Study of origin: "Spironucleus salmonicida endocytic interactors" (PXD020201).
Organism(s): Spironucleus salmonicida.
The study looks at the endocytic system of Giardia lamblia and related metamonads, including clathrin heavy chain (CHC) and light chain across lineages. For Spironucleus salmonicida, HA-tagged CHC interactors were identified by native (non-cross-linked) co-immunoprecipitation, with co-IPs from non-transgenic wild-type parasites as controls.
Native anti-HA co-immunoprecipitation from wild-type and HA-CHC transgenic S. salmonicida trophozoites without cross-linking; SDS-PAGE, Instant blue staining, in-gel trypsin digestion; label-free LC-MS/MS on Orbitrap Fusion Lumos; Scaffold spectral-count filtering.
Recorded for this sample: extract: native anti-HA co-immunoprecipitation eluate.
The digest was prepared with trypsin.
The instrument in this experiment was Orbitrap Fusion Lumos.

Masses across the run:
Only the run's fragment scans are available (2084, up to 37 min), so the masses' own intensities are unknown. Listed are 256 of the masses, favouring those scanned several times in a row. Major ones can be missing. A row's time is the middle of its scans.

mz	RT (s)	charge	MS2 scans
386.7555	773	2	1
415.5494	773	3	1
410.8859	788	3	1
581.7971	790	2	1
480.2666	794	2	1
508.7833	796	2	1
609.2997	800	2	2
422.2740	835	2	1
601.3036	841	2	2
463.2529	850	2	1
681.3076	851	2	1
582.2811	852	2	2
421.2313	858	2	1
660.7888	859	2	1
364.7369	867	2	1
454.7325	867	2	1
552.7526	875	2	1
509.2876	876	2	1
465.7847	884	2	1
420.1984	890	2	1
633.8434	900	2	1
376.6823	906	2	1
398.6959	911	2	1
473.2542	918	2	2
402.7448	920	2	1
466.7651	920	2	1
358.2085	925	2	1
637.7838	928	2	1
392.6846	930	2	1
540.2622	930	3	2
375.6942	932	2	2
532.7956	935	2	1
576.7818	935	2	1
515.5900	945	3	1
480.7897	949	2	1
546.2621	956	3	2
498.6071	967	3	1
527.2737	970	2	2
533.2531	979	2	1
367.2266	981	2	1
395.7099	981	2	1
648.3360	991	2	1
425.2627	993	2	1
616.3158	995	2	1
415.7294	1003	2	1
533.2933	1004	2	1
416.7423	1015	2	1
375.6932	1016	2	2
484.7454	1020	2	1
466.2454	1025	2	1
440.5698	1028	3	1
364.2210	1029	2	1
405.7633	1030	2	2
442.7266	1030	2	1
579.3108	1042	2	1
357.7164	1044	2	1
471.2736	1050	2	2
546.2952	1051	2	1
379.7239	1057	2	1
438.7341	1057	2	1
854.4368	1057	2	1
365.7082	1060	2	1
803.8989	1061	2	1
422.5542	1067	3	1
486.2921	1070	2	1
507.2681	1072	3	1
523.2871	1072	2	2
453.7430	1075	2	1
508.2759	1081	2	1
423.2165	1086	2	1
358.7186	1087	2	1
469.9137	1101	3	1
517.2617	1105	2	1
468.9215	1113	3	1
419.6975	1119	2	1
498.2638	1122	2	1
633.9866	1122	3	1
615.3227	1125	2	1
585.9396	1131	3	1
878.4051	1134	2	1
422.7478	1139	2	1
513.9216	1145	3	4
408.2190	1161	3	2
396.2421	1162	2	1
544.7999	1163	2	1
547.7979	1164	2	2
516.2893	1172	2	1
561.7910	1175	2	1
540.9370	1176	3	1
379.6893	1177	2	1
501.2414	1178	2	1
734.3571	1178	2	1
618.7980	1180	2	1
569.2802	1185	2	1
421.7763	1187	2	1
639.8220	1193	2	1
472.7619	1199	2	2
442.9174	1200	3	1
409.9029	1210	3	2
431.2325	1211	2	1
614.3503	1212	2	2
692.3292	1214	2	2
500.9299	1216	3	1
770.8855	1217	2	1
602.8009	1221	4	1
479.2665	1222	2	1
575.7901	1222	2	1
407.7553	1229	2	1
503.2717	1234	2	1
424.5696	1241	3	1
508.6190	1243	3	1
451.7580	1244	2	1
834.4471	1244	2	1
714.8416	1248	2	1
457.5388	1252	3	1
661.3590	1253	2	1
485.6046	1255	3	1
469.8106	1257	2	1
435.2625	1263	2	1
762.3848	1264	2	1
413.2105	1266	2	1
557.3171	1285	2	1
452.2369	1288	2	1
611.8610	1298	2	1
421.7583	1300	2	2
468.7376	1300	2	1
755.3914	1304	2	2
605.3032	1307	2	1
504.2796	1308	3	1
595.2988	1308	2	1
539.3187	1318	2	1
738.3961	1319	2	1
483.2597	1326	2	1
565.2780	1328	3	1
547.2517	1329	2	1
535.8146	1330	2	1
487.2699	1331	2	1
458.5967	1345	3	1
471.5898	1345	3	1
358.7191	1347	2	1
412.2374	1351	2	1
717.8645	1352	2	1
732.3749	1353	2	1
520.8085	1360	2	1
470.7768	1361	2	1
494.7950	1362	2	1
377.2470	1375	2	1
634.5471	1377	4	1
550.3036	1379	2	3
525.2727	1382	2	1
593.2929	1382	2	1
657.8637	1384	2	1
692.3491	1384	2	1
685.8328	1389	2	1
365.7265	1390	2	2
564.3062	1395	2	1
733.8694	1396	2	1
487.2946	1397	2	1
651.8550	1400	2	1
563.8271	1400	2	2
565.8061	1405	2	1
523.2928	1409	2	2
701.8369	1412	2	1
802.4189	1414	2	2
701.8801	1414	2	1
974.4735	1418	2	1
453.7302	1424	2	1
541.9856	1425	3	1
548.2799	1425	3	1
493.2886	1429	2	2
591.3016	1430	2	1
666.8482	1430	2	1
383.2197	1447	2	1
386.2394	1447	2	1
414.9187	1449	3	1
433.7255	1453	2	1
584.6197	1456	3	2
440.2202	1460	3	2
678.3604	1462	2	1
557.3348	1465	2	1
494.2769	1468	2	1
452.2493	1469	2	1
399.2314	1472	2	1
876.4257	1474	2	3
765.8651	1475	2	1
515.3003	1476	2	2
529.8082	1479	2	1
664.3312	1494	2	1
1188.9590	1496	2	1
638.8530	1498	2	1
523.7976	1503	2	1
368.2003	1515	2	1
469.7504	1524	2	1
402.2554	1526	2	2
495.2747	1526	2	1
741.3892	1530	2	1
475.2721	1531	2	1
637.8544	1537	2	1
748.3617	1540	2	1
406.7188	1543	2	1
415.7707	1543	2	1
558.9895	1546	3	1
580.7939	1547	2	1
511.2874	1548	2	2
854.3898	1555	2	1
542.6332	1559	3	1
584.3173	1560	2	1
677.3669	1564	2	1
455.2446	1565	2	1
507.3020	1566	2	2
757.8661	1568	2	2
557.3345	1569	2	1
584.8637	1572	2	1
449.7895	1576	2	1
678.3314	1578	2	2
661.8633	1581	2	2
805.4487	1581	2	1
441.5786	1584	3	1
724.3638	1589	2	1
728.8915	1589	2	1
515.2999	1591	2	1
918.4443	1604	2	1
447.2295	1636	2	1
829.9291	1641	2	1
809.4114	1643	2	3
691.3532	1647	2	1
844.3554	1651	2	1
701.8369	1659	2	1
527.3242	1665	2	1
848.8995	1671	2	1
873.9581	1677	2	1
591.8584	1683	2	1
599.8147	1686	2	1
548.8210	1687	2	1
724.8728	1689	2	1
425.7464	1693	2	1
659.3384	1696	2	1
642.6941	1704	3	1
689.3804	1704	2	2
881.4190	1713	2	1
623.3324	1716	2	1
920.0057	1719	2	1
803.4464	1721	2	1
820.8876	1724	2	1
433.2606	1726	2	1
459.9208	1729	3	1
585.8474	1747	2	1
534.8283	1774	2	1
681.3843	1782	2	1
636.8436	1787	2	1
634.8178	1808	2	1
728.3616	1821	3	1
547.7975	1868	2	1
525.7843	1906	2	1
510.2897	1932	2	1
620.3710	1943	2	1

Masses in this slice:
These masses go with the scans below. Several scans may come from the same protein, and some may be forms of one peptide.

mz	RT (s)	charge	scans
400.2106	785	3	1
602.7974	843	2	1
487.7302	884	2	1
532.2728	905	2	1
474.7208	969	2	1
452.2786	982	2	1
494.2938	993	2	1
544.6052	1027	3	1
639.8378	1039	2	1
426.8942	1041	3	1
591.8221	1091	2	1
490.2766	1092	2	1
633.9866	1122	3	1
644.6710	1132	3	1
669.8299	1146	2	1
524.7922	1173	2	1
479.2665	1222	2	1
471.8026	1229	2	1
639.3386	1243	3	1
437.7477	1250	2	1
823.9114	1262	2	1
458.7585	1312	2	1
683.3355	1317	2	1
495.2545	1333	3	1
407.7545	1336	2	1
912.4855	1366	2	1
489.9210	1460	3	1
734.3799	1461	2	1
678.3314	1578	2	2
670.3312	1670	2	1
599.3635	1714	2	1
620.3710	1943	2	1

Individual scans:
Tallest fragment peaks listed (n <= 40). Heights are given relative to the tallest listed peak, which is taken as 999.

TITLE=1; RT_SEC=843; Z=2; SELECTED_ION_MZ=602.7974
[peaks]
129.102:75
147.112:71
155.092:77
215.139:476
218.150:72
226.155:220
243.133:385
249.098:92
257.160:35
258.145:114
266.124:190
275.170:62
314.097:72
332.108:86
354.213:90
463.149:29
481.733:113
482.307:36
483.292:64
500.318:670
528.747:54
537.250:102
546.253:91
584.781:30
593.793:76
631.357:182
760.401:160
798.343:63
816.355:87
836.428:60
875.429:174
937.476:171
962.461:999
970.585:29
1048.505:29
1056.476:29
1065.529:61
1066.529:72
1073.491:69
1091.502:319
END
Identified fragments:
m/z 129.102: y1-H2O
m/z 147.112: y1
m/z 215.139: a2
m/z 226.155: int(PK)
m/z 243.133: b2
m/z 257.160: y2-H2O
m/z 258.145: y2-NH3
m/z 275.170: y2
m/z 314.097: int(ESD-H2O)
m/z 332.108: int(ESD)
m/z 354.213: int(PKQ)
m/z 463.149: int(SDEM)
m/z 481.733: y8^2
m/z 482.307: y4-H2O
m/z 483.292: y4-NH3
m/z 500.318: y4
m/z 537.250: y9-H2O^2
m/z 546.253: y9^2
m/z 593.793: precursor-H2O^2
m/z 631.357: y5
m/z 760.401: y6
m/z 875.429: y7
m/z 962.461: y8
m/z 1073.491: y9-H2O
m/z 1091.502: y9
Peptide: IESDEMPKQK
P(correct): 99%
Could also be: none in contention

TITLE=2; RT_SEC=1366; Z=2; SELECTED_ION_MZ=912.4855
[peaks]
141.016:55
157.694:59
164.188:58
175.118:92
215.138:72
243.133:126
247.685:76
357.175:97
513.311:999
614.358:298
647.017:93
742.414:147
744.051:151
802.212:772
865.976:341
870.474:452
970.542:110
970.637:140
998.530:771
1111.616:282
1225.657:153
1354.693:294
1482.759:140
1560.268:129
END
Identified fragments:
m/z 175.118: y1
m/z 215.138: a2
m/z 243.133: b2
m/z 357.175: int(VQE)
m/z 513.311: y4
m/z 614.358: y5
m/z 742.414: y6
m/z 870.474: y7
m/z 998.530: y8
m/z 1111.616: y9
m/z 1225.657: y10
m/z 1354.693: y11
m/z 1482.759: y12
Peptide: ELVQENIQQQTPQIR
P(correct): 99%
Could also be: none in contention

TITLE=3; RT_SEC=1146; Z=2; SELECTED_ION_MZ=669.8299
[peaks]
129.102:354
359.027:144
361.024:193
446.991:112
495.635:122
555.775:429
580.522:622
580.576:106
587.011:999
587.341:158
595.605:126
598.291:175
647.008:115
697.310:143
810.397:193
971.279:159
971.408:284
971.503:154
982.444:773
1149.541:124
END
Identified fragments:
m/z 129.102: y1-H2O
m/z 555.775: y10^2
m/z 697.310: y6
m/z 810.397: y7
m/z 982.444: y9
Peptide: DIKGDLSGNYEK
P(correct): 90%
Could also be: none in contention

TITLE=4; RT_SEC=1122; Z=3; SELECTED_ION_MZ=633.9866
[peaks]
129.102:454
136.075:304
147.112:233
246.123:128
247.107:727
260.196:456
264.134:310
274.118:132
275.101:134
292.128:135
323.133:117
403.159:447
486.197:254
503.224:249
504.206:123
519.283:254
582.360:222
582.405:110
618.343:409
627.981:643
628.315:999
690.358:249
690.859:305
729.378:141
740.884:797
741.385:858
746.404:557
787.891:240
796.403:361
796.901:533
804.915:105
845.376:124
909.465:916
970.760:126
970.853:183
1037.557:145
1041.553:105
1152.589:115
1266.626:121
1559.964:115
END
Identified fragments:
m/z 129.102: y1-H2O
m/z 136.075: immonium Y
m/z 147.112: y1
m/z 260.196: y2
m/z 264.134: a2
m/z 274.118: b2-H2O
m/z 275.101: b2-NH3
m/z 292.128: b2
m/z 403.159: b3-NH3
m/z 503.224: b4-H2O
m/z 504.206: b4-NH3
m/z 519.283: y8^2
m/z 618.343: y5
m/z 627.981: precursor-H2O^3
m/z 628.315: precursor-NH3^3
m/z 690.358: y11^2
m/z 690.859: y11^2 M+1
m/z 729.378: y6-NH3
m/z 740.884: y12^2
m/z 741.385: y12^2 M+1
m/z 746.404: y6
m/z 796.403: y13-NH3^2
m/z 796.901: y13-NH3^2 M+1
m/z 804.915: y13^2
m/z 845.376: b7-H2O
m/z 909.465: y7
m/z 1037.557: y8
m/z 1152.589: y9
m/z 1266.626: y10
Peptide: QYQTLNDKYQTQEIK
P(correct): 99%
Could also be: none in contention

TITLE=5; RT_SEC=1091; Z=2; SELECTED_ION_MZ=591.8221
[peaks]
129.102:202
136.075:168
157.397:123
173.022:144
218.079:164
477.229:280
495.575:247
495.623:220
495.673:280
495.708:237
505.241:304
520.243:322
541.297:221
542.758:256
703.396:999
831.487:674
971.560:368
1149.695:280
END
Identified fragments:
m/z 129.102: y1-H2O
m/z 136.075: immonium Y
m/z 477.229: y4
m/z 541.297: y9^2
m/z 703.396: y6
m/z 831.487: y7
Peptide: TSYKLLNSEK
P(correct): 90%
Could also be: none in contention

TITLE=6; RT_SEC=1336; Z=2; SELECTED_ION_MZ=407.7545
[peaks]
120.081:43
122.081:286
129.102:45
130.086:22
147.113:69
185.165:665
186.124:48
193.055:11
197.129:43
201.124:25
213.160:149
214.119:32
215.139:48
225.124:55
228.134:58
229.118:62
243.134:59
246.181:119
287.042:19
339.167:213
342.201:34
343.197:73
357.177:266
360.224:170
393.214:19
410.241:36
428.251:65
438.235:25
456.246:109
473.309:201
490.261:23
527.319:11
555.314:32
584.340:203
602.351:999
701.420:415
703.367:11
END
Identified fragments:
m/z 129.102: y1-H2O
m/z 130.086: y1-NH3
m/z 147.113: y1
m/z 185.165: a2
m/z 186.124: int(NV-CO)
m/z 201.124: int(VE-CO)
m/z 213.160: b2
m/z 214.119: int(NV)
m/z 215.139: int(EL-CO)
m/z 225.124: int(EL-H2O)
m/z 228.134: int(LN)
m/z 229.118: int(VE)
m/z 243.134: int(EL)
m/z 246.181: y2
m/z 339.167: int(ELN-H2O)
m/z 342.201: b3
m/z 343.197: y3-NH3
m/z 357.177: int(ELN)
m/z 360.224: y3
m/z 456.246: int(VELN)
m/z 473.309: y4
m/z 584.340: y5-H2O
m/z 602.351: y5
m/z 701.420: y6
Peptide: LVELNVK
P(correct): 99%
Could also be: none in contention

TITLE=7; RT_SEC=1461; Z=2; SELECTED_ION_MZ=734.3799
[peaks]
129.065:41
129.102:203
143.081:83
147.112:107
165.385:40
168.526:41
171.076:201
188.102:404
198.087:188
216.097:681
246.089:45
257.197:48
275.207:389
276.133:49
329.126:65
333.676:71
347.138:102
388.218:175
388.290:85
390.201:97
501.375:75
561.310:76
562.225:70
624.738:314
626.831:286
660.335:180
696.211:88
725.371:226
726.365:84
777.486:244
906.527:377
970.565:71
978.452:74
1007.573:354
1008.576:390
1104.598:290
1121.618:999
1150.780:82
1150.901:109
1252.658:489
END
Identified fragments:
m/z 129.102: y1-H2O
m/z 147.112: y1
m/z 188.102: a2
m/z 198.087: b2-H2O
m/z 216.097: b2
m/z 246.089: int(MN)
m/z 257.197: y2-H2O
m/z 275.207: y2
m/z 329.126: b3-H2O
m/z 347.138: b3
m/z 388.290: y3
m/z 390.201: int(FEL)
m/z 501.375: y4
m/z 561.310: y9^2
m/z 562.225: b5
m/z 626.831: y10^2
m/z 725.371: precursor-H2O^2
m/z 777.486: y6
m/z 906.527: y7
m/z 1007.573: y8
m/z 1008.576: y8 M+1
m/z 1104.598: y9-NH3
m/z 1121.618: y9
m/z 1252.658: y10
Peptide: NTMNTEFELIKK
P(correct): 99%
Could also be: none in contention

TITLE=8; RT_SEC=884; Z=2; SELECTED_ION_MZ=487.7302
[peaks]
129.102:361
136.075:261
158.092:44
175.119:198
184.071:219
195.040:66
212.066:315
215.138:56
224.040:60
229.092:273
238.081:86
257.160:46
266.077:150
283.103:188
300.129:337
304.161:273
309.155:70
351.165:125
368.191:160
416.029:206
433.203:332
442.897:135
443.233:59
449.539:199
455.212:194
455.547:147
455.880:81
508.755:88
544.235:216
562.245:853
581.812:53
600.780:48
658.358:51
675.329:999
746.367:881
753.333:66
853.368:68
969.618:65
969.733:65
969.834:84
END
Identified fragments:
m/z 158.092: y1-NH3
m/z 175.119: y1
m/z 212.066: b2-NH3
m/z 229.092: b2
m/z 283.103: b3-NH3
m/z 300.129: b3
m/z 304.161: y2
m/z 433.203: y3
m/z 544.235: y4-H2O
m/z 562.245: y4
m/z 675.329: y5
m/z 746.367: y6
Peptide: NNALEEER
P(correct): 99%
Could also be: none in contention

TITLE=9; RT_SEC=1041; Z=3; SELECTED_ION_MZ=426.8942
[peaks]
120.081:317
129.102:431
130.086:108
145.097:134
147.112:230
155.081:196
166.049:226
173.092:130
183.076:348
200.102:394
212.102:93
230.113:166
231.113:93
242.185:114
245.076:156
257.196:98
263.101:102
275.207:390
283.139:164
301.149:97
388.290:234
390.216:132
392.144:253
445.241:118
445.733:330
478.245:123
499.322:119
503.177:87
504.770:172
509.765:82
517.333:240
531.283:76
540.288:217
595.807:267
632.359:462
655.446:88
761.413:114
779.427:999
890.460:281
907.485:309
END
Identified fragments:
m/z 120.081: immonium F
m/z 129.102: y1-H2O
m/z 130.086: y1-NH3
m/z 145.097: int(AT-CO)
m/z 147.112: y1
m/z 155.081: int(AT-H2O)
m/z 173.092: int(AT)
m/z 183.076: b2-NH3
m/z 200.102: b2
m/z 212.102: int(TQ-H2O)
m/z 230.113: int(TQ)
m/z 242.185: int(IK)
m/z 245.076: int(DE)
m/z 257.196: y2-H2O
m/z 263.101: int(FD)
m/z 275.207: y2
m/z 283.139: int(QAT-H2O)
m/z 301.149: int(QAT)
m/z 388.290: y3
m/z 390.216: y6^2
m/z 392.144: int(FDE)
m/z 445.241: y7-H2O^2
m/z 445.733: y7-NH3^2
m/z 499.322: y4-H2O
m/z 504.770: y8^2
m/z 517.333: y4
m/z 531.283: y9-H2O^2
m/z 540.288: y9^2
m/z 595.807: y10-NH3^2
m/z 632.359: y5
m/z 761.413: y6-H2O
m/z 779.427: y6
m/z 890.460: y7-NH3
m/z 907.485: y7
Peptide: AQATQFDEIKK
P(correct): 99%
Could also be: none in contention

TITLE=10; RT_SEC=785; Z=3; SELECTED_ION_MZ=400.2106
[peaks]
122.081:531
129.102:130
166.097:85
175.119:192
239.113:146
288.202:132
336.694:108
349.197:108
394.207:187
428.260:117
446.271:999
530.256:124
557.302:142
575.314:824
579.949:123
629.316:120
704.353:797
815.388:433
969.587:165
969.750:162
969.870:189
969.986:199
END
Identified fragments:
m/z 175.119: y1
m/z 239.113: b2
m/z 288.202: y2
m/z 349.197: b3-H2O
m/z 394.207: precursor-H2O^3
m/z 428.260: y4-H2O
m/z 446.271: y4
m/z 557.302: y5-H2O
m/z 575.314: y5
m/z 704.353: y6
m/z 815.388: y7-NH3
Peptide: HTKQEEGTLR
P(correct): 99%
Could also be: none in contention

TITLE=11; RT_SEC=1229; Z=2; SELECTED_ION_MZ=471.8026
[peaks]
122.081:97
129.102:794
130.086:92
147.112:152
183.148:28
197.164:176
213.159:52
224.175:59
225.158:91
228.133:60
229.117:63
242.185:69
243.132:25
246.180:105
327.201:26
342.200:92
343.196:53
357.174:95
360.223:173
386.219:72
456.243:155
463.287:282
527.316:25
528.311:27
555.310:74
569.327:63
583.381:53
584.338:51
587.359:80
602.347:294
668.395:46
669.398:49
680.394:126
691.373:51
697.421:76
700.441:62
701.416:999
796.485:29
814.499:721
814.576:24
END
Against scan 6, the neutral mass is about 128.10 Da heavier. Recurring here: scan 6's y1, y2, y3, y5 and y6.
Identified fragments:
m/z 129.102: y1-H2O
m/z 130.086: y1-NH3
m/z 147.112: y1
m/z 213.159: int(LV)
m/z 224.175: b2-H2O
m/z 225.158: b2-NH3
m/z 228.133: int(LN)
m/z 229.117: int(VE)
m/z 242.185: b2
m/z 243.132: int(EL)
m/z 246.180: y2
m/z 327.201: int(LNV)
m/z 342.200: int(LVE)
m/z 343.196: y3-NH3
m/z 357.174: int(ELN)
m/z 360.223: y3
m/z 456.243: int(VELN)
m/z 463.287: precursor-NH3^2
m/z 583.381: b5
m/z 584.338: y5-H2O
m/z 602.347: y5
m/z 680.394: b6-NH3
m/z 697.421: b6
m/z 701.416: y6
m/z 796.485: b7
m/z 814.499: y7
Peptide: KLVELNVK
P(correct): 99%
Could also be: none in contention

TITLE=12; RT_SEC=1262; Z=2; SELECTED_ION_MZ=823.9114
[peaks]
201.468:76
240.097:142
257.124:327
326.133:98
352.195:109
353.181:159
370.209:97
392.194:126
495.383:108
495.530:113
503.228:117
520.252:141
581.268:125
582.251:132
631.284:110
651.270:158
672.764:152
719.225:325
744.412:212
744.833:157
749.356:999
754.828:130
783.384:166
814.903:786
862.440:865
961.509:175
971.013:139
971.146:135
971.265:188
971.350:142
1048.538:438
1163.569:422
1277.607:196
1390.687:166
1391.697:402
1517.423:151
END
Identified fragments:
m/z 240.097: b2-NH3
m/z 257.124: b2
m/z 352.195: b3-H2O
m/z 353.181: b3-NH3
m/z 370.209: b3
m/z 392.194: y3
m/z 503.228: y4-NH3
m/z 520.252: y4
m/z 581.268: b5-H2O
m/z 582.251: b5-NH3
m/z 631.284: y5-NH3
m/z 749.356: y6
m/z 814.903: precursor-H2O^2
m/z 862.440: y7
m/z 961.509: y8
m/z 1048.538: y9
m/z 1163.569: y10
m/z 1277.607: y11
m/z 1390.687: y12
Peptide: QQLNDSVITQQNMK
P(correct): 99%
Could also be: none in contention

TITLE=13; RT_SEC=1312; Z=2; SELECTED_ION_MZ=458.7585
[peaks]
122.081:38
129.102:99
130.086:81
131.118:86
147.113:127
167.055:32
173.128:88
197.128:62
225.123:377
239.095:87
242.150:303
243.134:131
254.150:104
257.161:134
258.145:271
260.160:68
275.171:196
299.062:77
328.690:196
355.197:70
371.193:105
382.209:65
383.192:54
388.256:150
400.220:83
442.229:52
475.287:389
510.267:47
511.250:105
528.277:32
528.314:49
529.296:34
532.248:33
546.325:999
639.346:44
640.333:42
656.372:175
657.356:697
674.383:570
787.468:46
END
Identified fragments:
m/z 129.102: y1-H2O
m/z 130.086: y1-NH3
m/z 147.113: y1
m/z 225.123: b2-H2O
m/z 242.150: int(IQ)
m/z 243.134: b2
m/z 257.161: y2-H2O
m/z 258.145: y2-NH3
m/z 275.171: y2
m/z 328.690: y6-H2O^2
m/z 371.193: b3
m/z 388.256: y3
m/z 400.220: int(IQAS)
m/z 442.229: b4
m/z 475.287: y4
m/z 511.250: b5-H2O
m/z 528.314: y5-H2O
m/z 529.296: y5-NH3
m/z 546.325: y5
m/z 656.372: y6-H2O
m/z 657.356: y6-NH3
m/z 674.383: y6
m/z 787.468: y7
Peptide: [Acetyl]-SIQASLQK
P(correct): 99%
Could also be: none in contention

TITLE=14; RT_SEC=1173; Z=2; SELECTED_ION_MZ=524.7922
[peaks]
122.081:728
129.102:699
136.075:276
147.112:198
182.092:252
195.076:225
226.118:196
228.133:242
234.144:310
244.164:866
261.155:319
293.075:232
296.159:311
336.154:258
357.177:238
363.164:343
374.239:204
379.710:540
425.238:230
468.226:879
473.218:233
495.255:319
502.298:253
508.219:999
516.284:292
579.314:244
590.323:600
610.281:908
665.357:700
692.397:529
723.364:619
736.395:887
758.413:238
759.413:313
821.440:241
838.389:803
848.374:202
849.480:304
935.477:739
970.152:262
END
Identified fragments:
m/z 129.102: y1-H2O
m/z 136.075: immonium Y
m/z 147.112: y1
m/z 182.092: b2-H2O
m/z 261.155: y2
m/z 296.159: b3-NH3
m/z 363.164: int(AYQ)
m/z 374.239: y3
m/z 425.238: y7^2
m/z 502.298: y4
m/z 516.284: precursor-NH3^2
m/z 665.357: y5
m/z 736.395: y6
m/z 849.480: y7
Peptide: QAIAYQINK
P(correct): 99%
Could also be: none in contention

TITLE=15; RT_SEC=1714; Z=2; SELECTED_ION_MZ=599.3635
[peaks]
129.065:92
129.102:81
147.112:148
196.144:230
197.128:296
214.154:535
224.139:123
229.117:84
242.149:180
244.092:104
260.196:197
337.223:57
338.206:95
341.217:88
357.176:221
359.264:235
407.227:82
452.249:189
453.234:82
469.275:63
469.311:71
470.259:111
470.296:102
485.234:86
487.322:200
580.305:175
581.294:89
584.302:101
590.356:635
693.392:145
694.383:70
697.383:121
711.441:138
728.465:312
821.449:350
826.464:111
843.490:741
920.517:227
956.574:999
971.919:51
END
Identified fragments:
m/z 129.102: y1-H2O
m/z 147.112: y1
m/z 214.154: a2
m/z 224.139: b2-H2O
m/z 229.117: int(LD)
m/z 242.149: b2
m/z 244.092: int(DQ)
m/z 260.196: y2
m/z 337.223: b3-H2O
m/z 338.206: b3-NH3
m/z 341.217: int(IQV)
m/z 357.176: int(LDQ)
m/z 359.264: y3
m/z 452.249: b4-H2O
m/z 453.234: b4-NH3
m/z 469.275: int(QIQV)
m/z 469.311: y4-H2O
m/z 470.259: b4
m/z 470.296: y4-NH3
m/z 485.234: int(DQIQ)
m/z 487.322: y4
m/z 580.305: b5-H2O
m/z 581.294: b5-NH3
m/z 590.356: precursor-H2O^2
m/z 693.392: b6-H2O
m/z 711.441: y6-NH3
m/z 728.465: y6
m/z 821.449: b7-H2O
m/z 826.464: y7-NH3
m/z 843.490: y7
m/z 920.517: b8-H2O
m/z 956.574: y8
Peptide: QILDQIQVLK
P(correct): 99%
Could also be: none in contention

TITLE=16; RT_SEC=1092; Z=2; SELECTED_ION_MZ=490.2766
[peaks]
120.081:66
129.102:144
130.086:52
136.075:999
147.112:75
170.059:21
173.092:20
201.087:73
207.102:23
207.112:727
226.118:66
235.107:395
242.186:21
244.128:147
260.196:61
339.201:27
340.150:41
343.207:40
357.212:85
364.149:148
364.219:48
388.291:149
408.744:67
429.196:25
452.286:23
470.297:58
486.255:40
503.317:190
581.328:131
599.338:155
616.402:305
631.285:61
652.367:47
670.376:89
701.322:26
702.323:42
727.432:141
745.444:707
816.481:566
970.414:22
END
Identified fragments:
m/z 129.102: y1-H2O
m/z 130.086: y1-NH3
m/z 136.075: immonium Y
m/z 147.112: y1
m/z 173.092: int(AE-CO)
m/z 201.087: int(AE)
m/z 207.112: a2
m/z 235.107: b2
m/z 242.186: y2-H2O
m/z 244.128: int(DK)
m/z 260.196: y2
m/z 357.212: int(IDK)
m/z 364.149: b3
m/z 364.219: y6-H2O^2
m/z 388.291: y3
m/z 408.744: y7^2
m/z 429.196: int(AEID)
m/z 470.297: int(IDKL)
m/z 486.255: int(EIDK)
m/z 503.317: y4
m/z 616.402: y5
m/z 727.432: y6-H2O
m/z 745.444: y6
m/z 816.481: y7
Peptide: YAEIDKLK
P(correct): 99%
Could also be: none in contention

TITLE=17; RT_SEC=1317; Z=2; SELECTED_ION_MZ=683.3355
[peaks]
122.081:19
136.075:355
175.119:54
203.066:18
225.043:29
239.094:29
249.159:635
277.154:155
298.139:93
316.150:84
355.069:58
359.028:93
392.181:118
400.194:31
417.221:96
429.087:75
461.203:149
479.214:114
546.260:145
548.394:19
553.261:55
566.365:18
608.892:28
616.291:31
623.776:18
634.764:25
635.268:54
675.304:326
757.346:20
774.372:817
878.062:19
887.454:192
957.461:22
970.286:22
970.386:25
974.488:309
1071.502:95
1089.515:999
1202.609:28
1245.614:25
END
Identified fragments:
m/z 136.075: immonium Y
m/z 175.119: y1
m/z 203.066: int(DS)
m/z 249.159: a2
m/z 277.154: b2
m/z 298.139: int(IDS-H2O)
m/z 316.150: int(IDS)
m/z 392.181: b3
m/z 400.194: y3-NH3
m/z 417.221: y3
m/z 461.203: b4-H2O
m/z 479.214: b4
m/z 546.260: y4
m/z 675.304: y5
m/z 757.346: y6-NH3
m/z 774.372: y6
m/z 887.454: y7
m/z 957.461: y8-NH3
m/z 974.488: y8
m/z 1071.502: y9-H2O
m/z 1089.515: y9
m/z 1202.609: y10
Peptide: YIDSIVEENQR
P(correct): 99%
Could also be: none in contention

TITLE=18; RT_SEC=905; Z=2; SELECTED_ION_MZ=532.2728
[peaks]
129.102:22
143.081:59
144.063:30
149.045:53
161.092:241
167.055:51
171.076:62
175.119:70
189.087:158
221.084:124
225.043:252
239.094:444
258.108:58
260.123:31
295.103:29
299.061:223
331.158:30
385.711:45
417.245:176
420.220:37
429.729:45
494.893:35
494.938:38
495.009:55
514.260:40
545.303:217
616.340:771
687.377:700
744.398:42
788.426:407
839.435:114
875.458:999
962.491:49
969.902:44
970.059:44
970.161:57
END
Identified fragments:
m/z 143.081: int(AA)
m/z 161.092: a2
m/z 171.076: b2-H2O
m/z 175.119: y1
m/z 189.087: b2
m/z 258.108: b3-H2O
m/z 260.123: int(STA)
m/z 331.158: int(STAA)
m/z 385.711: y7-H2O^2
m/z 417.245: y3
m/z 545.303: y4
m/z 616.340: y5
m/z 687.377: y6
m/z 788.426: y7
m/z 875.458: y8
m/z 962.491: y9
Peptide: TSSTAAQLER
P(correct): 99%
Could also be: none in contention

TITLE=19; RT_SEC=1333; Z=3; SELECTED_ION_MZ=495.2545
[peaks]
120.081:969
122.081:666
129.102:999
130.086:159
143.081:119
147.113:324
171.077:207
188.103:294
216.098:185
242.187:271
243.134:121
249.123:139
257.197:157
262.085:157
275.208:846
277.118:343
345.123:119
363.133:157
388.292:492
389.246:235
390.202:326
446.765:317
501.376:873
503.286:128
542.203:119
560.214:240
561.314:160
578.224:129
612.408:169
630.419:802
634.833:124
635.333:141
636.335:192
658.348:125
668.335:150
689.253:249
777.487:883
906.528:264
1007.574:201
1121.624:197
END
Relative to scan 7, this peptide measures about 16.00 Da heavier. Shared peaks include that scan's y2, y3, y4, y6, y7, y8, y9 and y9^2. Moved by the same mass, divided by the ion's charge: that scan's b3 to 363.133, b5 to 578.224, y10^2 to 634.833.
Identified fragments:
m/z 120.081: immonium F
m/z 129.102: y1-H2O
m/z 130.086: y1-NH3
m/z 147.113: y1
m/z 188.103: a2
m/z 216.098: b2
m/z 242.187: int(IK)
m/z 243.134: int(EL)
m/z 249.123: int(EF-CO)
m/z 257.197: y2-H2O
m/z 262.085: int(M[Oxidation]N)
m/z 275.208: y2
m/z 277.118: int(EF)
m/z 345.123: b3-H2O
m/z 363.133: b3
m/z 388.292: y3
m/z 389.246: y6^2
m/z 390.202: int(FEL)
m/z 501.376: y4
m/z 503.286: int(FELI)
m/z 560.214: b5-H2O
m/z 561.314: y9^2
m/z 578.224: b5
m/z 612.408: y5-H2O
m/z 630.419: y5
m/z 634.833: y10^2
m/z 635.333: y10^2 M+1
m/z 689.253: b6-H2O
m/z 777.487: y6
m/z 906.528: y7
m/z 1007.574: y8
m/z 1121.624: y9
Peptide: NTM[Oxidation]NTEFELIKK
P(correct): 99%
Could also be: none in contention

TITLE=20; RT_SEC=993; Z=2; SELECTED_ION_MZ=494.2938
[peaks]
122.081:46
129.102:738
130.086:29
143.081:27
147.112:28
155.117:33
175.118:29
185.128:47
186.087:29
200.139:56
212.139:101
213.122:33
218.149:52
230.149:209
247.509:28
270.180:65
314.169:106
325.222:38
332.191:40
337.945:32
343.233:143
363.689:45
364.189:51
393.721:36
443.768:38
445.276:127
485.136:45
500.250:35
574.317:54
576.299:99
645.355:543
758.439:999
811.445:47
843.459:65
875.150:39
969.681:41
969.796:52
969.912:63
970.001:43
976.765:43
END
Identified fragments:
m/z 129.102: y1-H2O
m/z 130.086: y1-NH3
m/z 147.112: y1
m/z 185.128: int(LA)
m/z 186.087: int(NA)
m/z 200.139: y2-H2O
m/z 212.139: b2-H2O
m/z 213.122: b2-NH3
m/z 218.149: y2
m/z 230.149: b2
m/z 314.169: int(LAE)
m/z 325.222: b3-H2O
m/z 332.191: y3
m/z 343.233: b3
m/z 443.768: y8^2
m/z 445.276: y4
m/z 574.317: y5
m/z 645.355: y6
m/z 758.439: y7
Peptide: TKLAELNAK
P(correct): 99%
Could also be: none in contention

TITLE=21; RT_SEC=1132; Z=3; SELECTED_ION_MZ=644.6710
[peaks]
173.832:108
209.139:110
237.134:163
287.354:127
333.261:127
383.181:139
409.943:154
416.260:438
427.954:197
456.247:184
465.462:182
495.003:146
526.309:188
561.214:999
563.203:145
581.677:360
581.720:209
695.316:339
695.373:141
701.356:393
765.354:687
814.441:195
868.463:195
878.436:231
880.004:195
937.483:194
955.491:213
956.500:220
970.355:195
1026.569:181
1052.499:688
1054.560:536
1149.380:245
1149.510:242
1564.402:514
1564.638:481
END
Identified fragments:
m/z 383.181: y6^2
m/z 526.309: b4
m/z 701.356: y6-CH4SO
m/z 765.354: y6
m/z 814.441: y7-CH4SO
m/z 868.463: b7
m/z 878.436: y7
m/z 937.483: b8-H2O
m/z 955.491: b8
m/z 956.500: b8 M+1
m/z 1026.569: a9
m/z 1054.560: b9
Peptide: LRQQLNDSVITQQNM[Oxidation]K
P(correct): 90%
Could also be: none in contention

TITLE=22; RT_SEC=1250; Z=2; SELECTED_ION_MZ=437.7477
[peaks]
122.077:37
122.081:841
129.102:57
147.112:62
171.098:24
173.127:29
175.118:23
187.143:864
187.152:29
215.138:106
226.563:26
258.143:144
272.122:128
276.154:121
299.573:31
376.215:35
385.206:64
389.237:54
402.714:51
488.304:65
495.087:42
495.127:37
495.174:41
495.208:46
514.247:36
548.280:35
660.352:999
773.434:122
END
Identified fragments:
m/z 129.102: y1-H2O
m/z 147.112: y1
m/z 187.143: a2
m/z 215.138: b2
m/z 258.143: y2-H2O
m/z 272.122: int(GDV)
m/z 276.154: y2
m/z 385.206: int(LGDV)
m/z 389.237: y3
m/z 488.304: y4
m/z 660.352: y6
m/z 773.434: y7
Peptide: TLGDVIEK
P(correct): 99%
Could also be: none in contention

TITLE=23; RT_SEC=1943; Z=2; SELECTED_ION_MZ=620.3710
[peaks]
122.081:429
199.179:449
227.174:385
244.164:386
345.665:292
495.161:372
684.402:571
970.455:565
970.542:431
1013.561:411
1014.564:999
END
Identified fragments:
m/z 199.179: a2
m/z 227.174: b2
m/z 244.164: y2
m/z 684.402: y6
m/z 1013.561: y9
Peptide: LLEISPPFVPK
P(correct): 85%
Could also be: none in contention

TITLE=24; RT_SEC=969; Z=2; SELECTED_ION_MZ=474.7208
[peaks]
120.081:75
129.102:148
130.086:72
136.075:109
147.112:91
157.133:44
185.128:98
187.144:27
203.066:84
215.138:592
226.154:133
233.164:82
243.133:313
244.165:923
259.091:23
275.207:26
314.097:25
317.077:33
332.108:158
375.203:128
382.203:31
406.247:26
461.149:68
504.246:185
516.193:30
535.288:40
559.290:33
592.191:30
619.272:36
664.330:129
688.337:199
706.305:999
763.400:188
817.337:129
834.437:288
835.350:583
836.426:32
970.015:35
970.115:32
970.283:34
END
Against scan 1, the neutral mass is about 256.15 Da lighter. The peaks in common include scan 1's b2 and y1. Shifted by that mass: scan 1's y4 to 244.165 (y2 here), y5 to 375.203 (y3 here), y6 to 504.246 (y4 here), y7 to 619.272 (y5 here), y8 to 706.305 (y6 here).
Identified fragments:
m/z 129.102: y1-H2O
m/z 130.086: y1-NH3
m/z 147.112: y1
m/z 203.066: int(SD)
m/z 215.138: a2
m/z 226.154: y2-H2O
m/z 243.133: b2
m/z 244.165: y2
m/z 314.097: int(ESD-H2O)
m/z 332.108: int(ESD)
m/z 375.203: y3
m/z 461.149: int(ESDE)
m/z 504.246: y4
m/z 619.272: y5
m/z 706.305: y6
m/z 817.337: y7-H2O
m/z 835.350: y7
Peptide: IESDEMPK
P(correct): 99%
Could also be: none in contention
Another precursor seems to contribute: IAVEEMKK (2+, m/z 474.26): b2 185.128, y2 275.207, y3 406.247, y4 535.288, y5 664.330, y6 763.400, y7 834.437

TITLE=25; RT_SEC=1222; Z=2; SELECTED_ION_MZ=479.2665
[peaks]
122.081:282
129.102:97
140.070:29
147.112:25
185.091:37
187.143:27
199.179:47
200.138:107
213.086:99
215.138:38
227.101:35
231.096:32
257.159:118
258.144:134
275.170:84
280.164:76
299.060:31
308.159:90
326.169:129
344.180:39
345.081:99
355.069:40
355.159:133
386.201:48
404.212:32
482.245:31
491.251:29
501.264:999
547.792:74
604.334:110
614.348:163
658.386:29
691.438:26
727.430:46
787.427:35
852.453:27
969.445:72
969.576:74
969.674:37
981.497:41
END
Identified fragments:
m/z 129.102: y1-H2O
m/z 147.112: y1
m/z 187.143: int(TL-CO)
m/z 213.086: b2-H2O
m/z 215.138: int(TL)
m/z 227.101: int(PE)
m/z 231.096: b2
m/z 257.159: y2-H2O
m/z 258.144: y2-NH3
m/z 275.170: y2
m/z 326.169: b3-H2O
m/z 344.180: b3
m/z 355.159: int(PEQ)
m/z 386.201: y3-H2O
m/z 404.212: y3
m/z 501.264: y4
m/z 614.348: y5
m/z 727.430: y6
Peptide: ETLLPEQK
P(correct): 99%
Could also be: none in contention

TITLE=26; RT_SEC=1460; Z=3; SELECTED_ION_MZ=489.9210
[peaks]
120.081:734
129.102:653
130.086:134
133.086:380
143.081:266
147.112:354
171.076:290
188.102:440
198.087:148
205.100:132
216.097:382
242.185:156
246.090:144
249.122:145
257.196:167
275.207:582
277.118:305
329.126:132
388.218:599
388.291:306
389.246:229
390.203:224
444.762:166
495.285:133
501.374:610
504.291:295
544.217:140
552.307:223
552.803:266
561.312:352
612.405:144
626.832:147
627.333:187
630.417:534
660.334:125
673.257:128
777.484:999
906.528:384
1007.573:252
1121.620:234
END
The same neutral mass as scan 7, at another charge and at about the same time. Shared peaks include that scan's y3, y4, y6, y7, y8, y9, y9^2 and y10^2.
Identified fragments:
m/z 120.081: immonium F
m/z 129.102: y1-H2O
m/z 130.086: y1-NH3
m/z 147.112: y1
m/z 188.102: a2
m/z 198.087: b2-H2O
m/z 216.097: b2
m/z 242.185: int(IK)
m/z 246.090: int(MN)
m/z 249.122: int(EF-CO)
m/z 257.196: y2-H2O
m/z 275.207: y2
m/z 277.118: int(EF)
m/z 329.126: b3-H2O
m/z 388.291: y3
m/z 389.246: y6^2
m/z 390.203: int(FEL)
m/z 444.762: y7-H2O^2
m/z 495.285: y8-H2O^2
m/z 501.374: y4
m/z 504.291: y8^2
m/z 544.217: b5-H2O
m/z 552.307: y9-H2O^2
m/z 552.803: y9-NH3^2
m/z 561.312: y9^2
m/z 612.405: y5-H2O
m/z 626.832: y10^2
m/z 627.333: y10^2 M+1
m/z 630.417: y5
m/z 673.257: b6-H2O
m/z 777.484: y6
m/z 906.528: y7
m/z 1007.573: y8
m/z 1121.620: y9
Peptide: NTMNTEFELIKK
P(correct): 99%
Could also be: none in contention

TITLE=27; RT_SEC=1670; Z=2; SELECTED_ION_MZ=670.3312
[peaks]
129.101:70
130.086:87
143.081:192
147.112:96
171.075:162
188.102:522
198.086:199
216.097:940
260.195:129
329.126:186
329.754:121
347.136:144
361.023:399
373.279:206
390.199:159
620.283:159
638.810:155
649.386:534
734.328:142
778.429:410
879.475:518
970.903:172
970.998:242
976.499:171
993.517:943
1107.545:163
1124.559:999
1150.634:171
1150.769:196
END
Against scan 26, the neutral mass is about 128.09 Da lighter. The peaks in common include scan 26's b2 and y1. Moved by the same mass: that scan's y3 to 260.195 (y2 here), y4 to 373.279 (y3 here), y6 to 649.386 (y5 here), y7 to 778.429 (y6 here), y8 to 879.475 (y7 here).
Identified fragments:
m/z 129.101: y1-H2O
m/z 130.086: y1-NH3
m/z 147.112: y1
m/z 188.102: a2
m/z 198.086: b2-H2O
m/z 216.097: b2
m/z 260.195: y2
m/z 329.126: b3-H2O
m/z 347.136: b3
m/z 373.279: y3
m/z 390.199: int(FEL)
m/z 649.386: y5
m/z 778.429: y6
m/z 879.475: y7
m/z 976.499: y8-NH3
m/z 993.517: y8
m/z 1124.559: y9
Peptide: NTMNTEFELIK
P(correct): 99%
Could also be: none in contention

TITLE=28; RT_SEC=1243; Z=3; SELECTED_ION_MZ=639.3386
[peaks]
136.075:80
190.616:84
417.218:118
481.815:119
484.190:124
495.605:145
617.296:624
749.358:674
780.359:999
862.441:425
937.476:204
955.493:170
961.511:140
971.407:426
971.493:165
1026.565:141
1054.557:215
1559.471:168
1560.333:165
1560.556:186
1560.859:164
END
Compared with scan 21, this peptide measures about 16.00 Da lighter. Recurring here: that scan's b8 and b9. Moved by the same mass: scan 21's y6 to 749.358, y7 to 862.441.
Identified fragments:
m/z 749.358: y6
m/z 862.441: y7
m/z 937.476: b8-H2O
m/z 955.493: b8
m/z 961.511: y8
m/z 1026.565: a9
m/z 1054.557: b9
Peptide: LRQQLNDSVITQQNMK
P(correct): 60%
Could also be: none in contention

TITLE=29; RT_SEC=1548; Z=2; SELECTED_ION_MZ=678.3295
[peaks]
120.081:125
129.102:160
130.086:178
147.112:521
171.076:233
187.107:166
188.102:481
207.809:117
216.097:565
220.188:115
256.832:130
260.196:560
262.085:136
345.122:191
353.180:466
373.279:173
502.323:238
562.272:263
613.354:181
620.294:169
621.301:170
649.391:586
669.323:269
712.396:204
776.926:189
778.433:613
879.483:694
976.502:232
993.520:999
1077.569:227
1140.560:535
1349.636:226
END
Against scan 27, the neutral mass is about 16.00 Da heavier. Recurring here: scan 27's b2, y1, y2, y3, y5, y6, y7 and y8. Shifted by that mass: scan 27's y9 to 1140.560.
Identified fragments:
m/z 120.081: immonium F
m/z 129.102: y1-H2O
m/z 130.086: y1-NH3
m/z 147.112: y1
m/z 188.102: a2
m/z 216.097: b2
m/z 260.196: y2
m/z 262.085: int(M[Oxidation]N)
m/z 345.122: b3-H2O
m/z 373.279: y3
m/z 502.323: y4
m/z 562.272: y9-NH3^2
m/z 621.301: y10^2
m/z 649.391: y5
m/z 669.323: precursor-H2O^2
m/z 778.433: y6
m/z 879.483: y7
m/z 976.502: y8-NH3
m/z 993.520: y8
m/z 1140.560: y9
Peptide: NTM[Oxidation]NTEFELIK
P(correct): 99%
Could also be: none in contention

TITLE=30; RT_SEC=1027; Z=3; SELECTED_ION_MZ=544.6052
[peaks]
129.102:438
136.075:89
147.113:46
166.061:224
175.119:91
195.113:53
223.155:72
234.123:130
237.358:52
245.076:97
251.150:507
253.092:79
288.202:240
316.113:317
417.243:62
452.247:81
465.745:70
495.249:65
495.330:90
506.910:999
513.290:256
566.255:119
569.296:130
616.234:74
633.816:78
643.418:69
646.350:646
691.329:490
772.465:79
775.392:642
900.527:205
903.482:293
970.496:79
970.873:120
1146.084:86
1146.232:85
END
Identified fragments:
m/z 136.075: immonium Y
m/z 175.119: y1
m/z 223.155: a2
m/z 245.076: int(DE)
m/z 251.150: b2
m/z 253.092: int(HD)
m/z 288.202: y2
m/z 316.113: int(DEA)
m/z 417.243: y3
m/z 452.247: y7^2
m/z 506.910: y12^3
m/z 566.255: b5
m/z 569.296: y9^2
m/z 633.816: y10^2
m/z 646.350: y5
m/z 691.329: y11^2
m/z 775.392: y6
m/z 903.482: y7
Peptide: LHDEAYKETQEIR
P(correct): 99%
Could also be: none in contention

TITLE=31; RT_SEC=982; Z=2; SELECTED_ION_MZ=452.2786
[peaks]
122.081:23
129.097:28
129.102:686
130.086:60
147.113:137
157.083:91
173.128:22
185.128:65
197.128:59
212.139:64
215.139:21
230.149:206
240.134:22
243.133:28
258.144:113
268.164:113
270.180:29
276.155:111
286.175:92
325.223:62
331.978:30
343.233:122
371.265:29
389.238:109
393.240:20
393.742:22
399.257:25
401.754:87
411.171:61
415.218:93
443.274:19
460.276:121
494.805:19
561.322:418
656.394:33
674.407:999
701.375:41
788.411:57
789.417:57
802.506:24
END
Identified fragments:
m/z 129.102: y1-H2O
m/z 130.086: y1-NH3
m/z 147.113: y1
m/z 185.128: int(AL)
m/z 197.128: int(IT-H2O)
m/z 212.139: b2-H2O
m/z 215.139: int(IT)
m/z 230.149: b2
m/z 243.133: int(LE)
m/z 258.144: y2-H2O
m/z 268.164: int(ITA-H2O)
m/z 276.155: y2
m/z 286.175: int(ITA)
m/z 325.223: b3-H2O
m/z 343.233: b3
m/z 389.238: y3
m/z 393.240: y7-NH3^2
m/z 399.257: int(ITAL)
m/z 401.754: y7^2
m/z 415.218: int(TALE)
m/z 443.274: precursor-H2O^2
m/z 460.276: y4
m/z 561.322: y5
m/z 656.394: y6-H2O
m/z 674.407: y6
m/z 802.506: y7
Peptide: TKITALEK
P(correct): 99%
Could also be: none in contention

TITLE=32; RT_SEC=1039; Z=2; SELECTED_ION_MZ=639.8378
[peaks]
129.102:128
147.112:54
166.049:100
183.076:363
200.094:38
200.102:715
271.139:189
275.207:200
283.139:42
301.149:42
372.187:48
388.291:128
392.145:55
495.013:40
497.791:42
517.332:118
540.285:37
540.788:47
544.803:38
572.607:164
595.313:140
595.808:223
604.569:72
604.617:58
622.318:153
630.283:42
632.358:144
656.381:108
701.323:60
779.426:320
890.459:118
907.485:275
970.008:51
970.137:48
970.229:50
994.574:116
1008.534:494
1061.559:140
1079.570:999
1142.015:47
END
Same neutral mass as scan 9, at another charge and at about the same time. Recurring here: that scan's y1, y2, y3, y4, y5, y6, y7 and y9^2.
Identified fragments:
m/z 129.102: y1-H2O
m/z 147.112: y1
m/z 183.076: b2-NH3
m/z 200.102: b2
m/z 271.139: b3
m/z 275.207: y2
m/z 283.139: int(QAT-H2O)
m/z 301.149: int(QAT)
m/z 372.187: b4
m/z 388.291: y3
m/z 392.145: int(FDE)
m/z 517.332: y4
m/z 540.285: y9^2
m/z 540.788: y9^2 M+1
m/z 595.313: y10-H2O^2
m/z 595.808: y10-NH3^2
m/z 630.283: b6-NH3
m/z 632.358: y5
m/z 779.426: y6
m/z 890.459: y7-NH3
m/z 907.485: y7
m/z 1008.534: y8
m/z 1061.559: y9-H2O
m/z 1079.570: y9
Peptide: AQATQFDEIKK
P(correct): 99%
Could also be: none in contention

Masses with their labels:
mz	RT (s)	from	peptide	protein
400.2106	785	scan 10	HTKQEEGTLR	Uncharacterized protein (V6LTE7)
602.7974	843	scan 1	IESDEMPKQK	Uncharacterized protein (V6LTE7)
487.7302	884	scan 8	NNALEEER	Uncharacterized protein (V6LT55)
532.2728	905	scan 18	TSSTAAQLER	non-specific serine/threonine protein kinase (V6LEB9)
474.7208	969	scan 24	IESDEMPK	Uncharacterized protein (V6LTE7)
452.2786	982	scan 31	TKITALEK	Uncharacterized protein (V6LTE7)
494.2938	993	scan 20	TKLAELNAK	Uncharacterized protein (V6LTE7)
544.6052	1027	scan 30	LHDEAYKETQEIR	Uncharacterized protein (V6LTE7)
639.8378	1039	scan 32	AQATQFDEIKK	Uncharacterized protein (V6LTE7)
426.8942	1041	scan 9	AQATQFDEIKK	Uncharacterized protein (V6LTE7)
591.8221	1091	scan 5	TSYKLLNSEK	Uncharacterized protein (V6LTE7)
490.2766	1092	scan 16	YAEIDKLK	Uncharacterized protein (V6LTE7)
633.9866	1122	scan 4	QYQTLNDKYQTQEIK	Uncharacterized protein (V6LT55)
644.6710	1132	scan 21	LRQQLNDSVITQQNM[Oxidation]K	Uncharacterized protein (V6LT55)
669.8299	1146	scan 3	DIKGDLSGNYEK	Annexin (A0A9P8RZ38)
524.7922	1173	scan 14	QAIAYQINK	a variant or close relative of Annexin (A0A9P8RZ38)
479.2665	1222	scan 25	ETLLPEQK	non-specific serine/threonine protein kinase (V6LEB9)
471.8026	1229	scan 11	KLVELNVK	Uncharacterized protein (V6LTE7)
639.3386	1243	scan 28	LRQQLNDSVITQQNMK (uncertain)	Uncharacterized protein (V6LT55), if the peptide is right
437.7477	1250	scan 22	TLGDVIEK	Annexin (A0A9P8RZ38)
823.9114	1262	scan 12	QQLNDSVITQQNMK	Uncharacterized protein (V6LT55)
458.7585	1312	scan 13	[Acetyl]-SIQASLQK	Uncharacterized protein (V6LT55)
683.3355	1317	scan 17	YIDSIVEENQR	Uncharacterized protein (V6LT55)
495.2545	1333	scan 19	NTM[Oxidation]NTEFELIKK	Uncharacterized protein (V6LTE7)
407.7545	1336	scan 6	LVELNVK	Uncharacterized protein (V6LTE7)
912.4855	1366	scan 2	ELVQENIQQQTPQIR	Uncharacterized protein (V6LT55)
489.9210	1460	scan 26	NTMNTEFELIKK	Uncharacterized protein (V6LTE7)
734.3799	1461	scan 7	NTMNTEFELIKK	Uncharacterized protein (V6LTE7)
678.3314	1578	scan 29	NTM[Oxidation]NTEFELIK	Uncharacterized protein (V6LTE7)
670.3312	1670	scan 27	NTMNTEFELIK	Uncharacterized protein (V6LTE7)
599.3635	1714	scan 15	QILDQIQVLK	Uncharacterized protein (V6LTE7)
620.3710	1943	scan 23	LLEISPPFVPK	non-specific serine/threonine protein kinase (V6LEB9)

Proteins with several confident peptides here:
- Scans 1, 5, 6, 7, 9, 10, 11, 15, 16, 19, 20, 24, 26, 27, 29, 30, 31 and 32: 14 peptides of Uncharacterized protein (SS50377_12046, V6LTE7). These scans cover residues 29-38, 58-66, 119-136, 154-163, 175-186, 209-216, 228-251, 260-267 and 286-295 of its 416 residues.
- Scans 2, 4, 8, 12, 13, 17 and 21: 7 peptides of Uncharacterized protein (SS50377_16282, V6LT55). These scans cover residues 2-9, 103-117, 203-217, 243-250 and 291-317 of its 358 residues. Scan 28 may belong here too.
- Scans 3, 14 and 22: 3 peptides of Annexin (SS50377_24217, A0A9P8RZ38) or of its close relatives.
- Scans 18, 23 and 25: 3 peptides of non-specific serine/threonine protein kinase (SS50377_17591, V6LEB9). These scans cover residues 82-91, 135-142 and 298-308 of its 371 residues.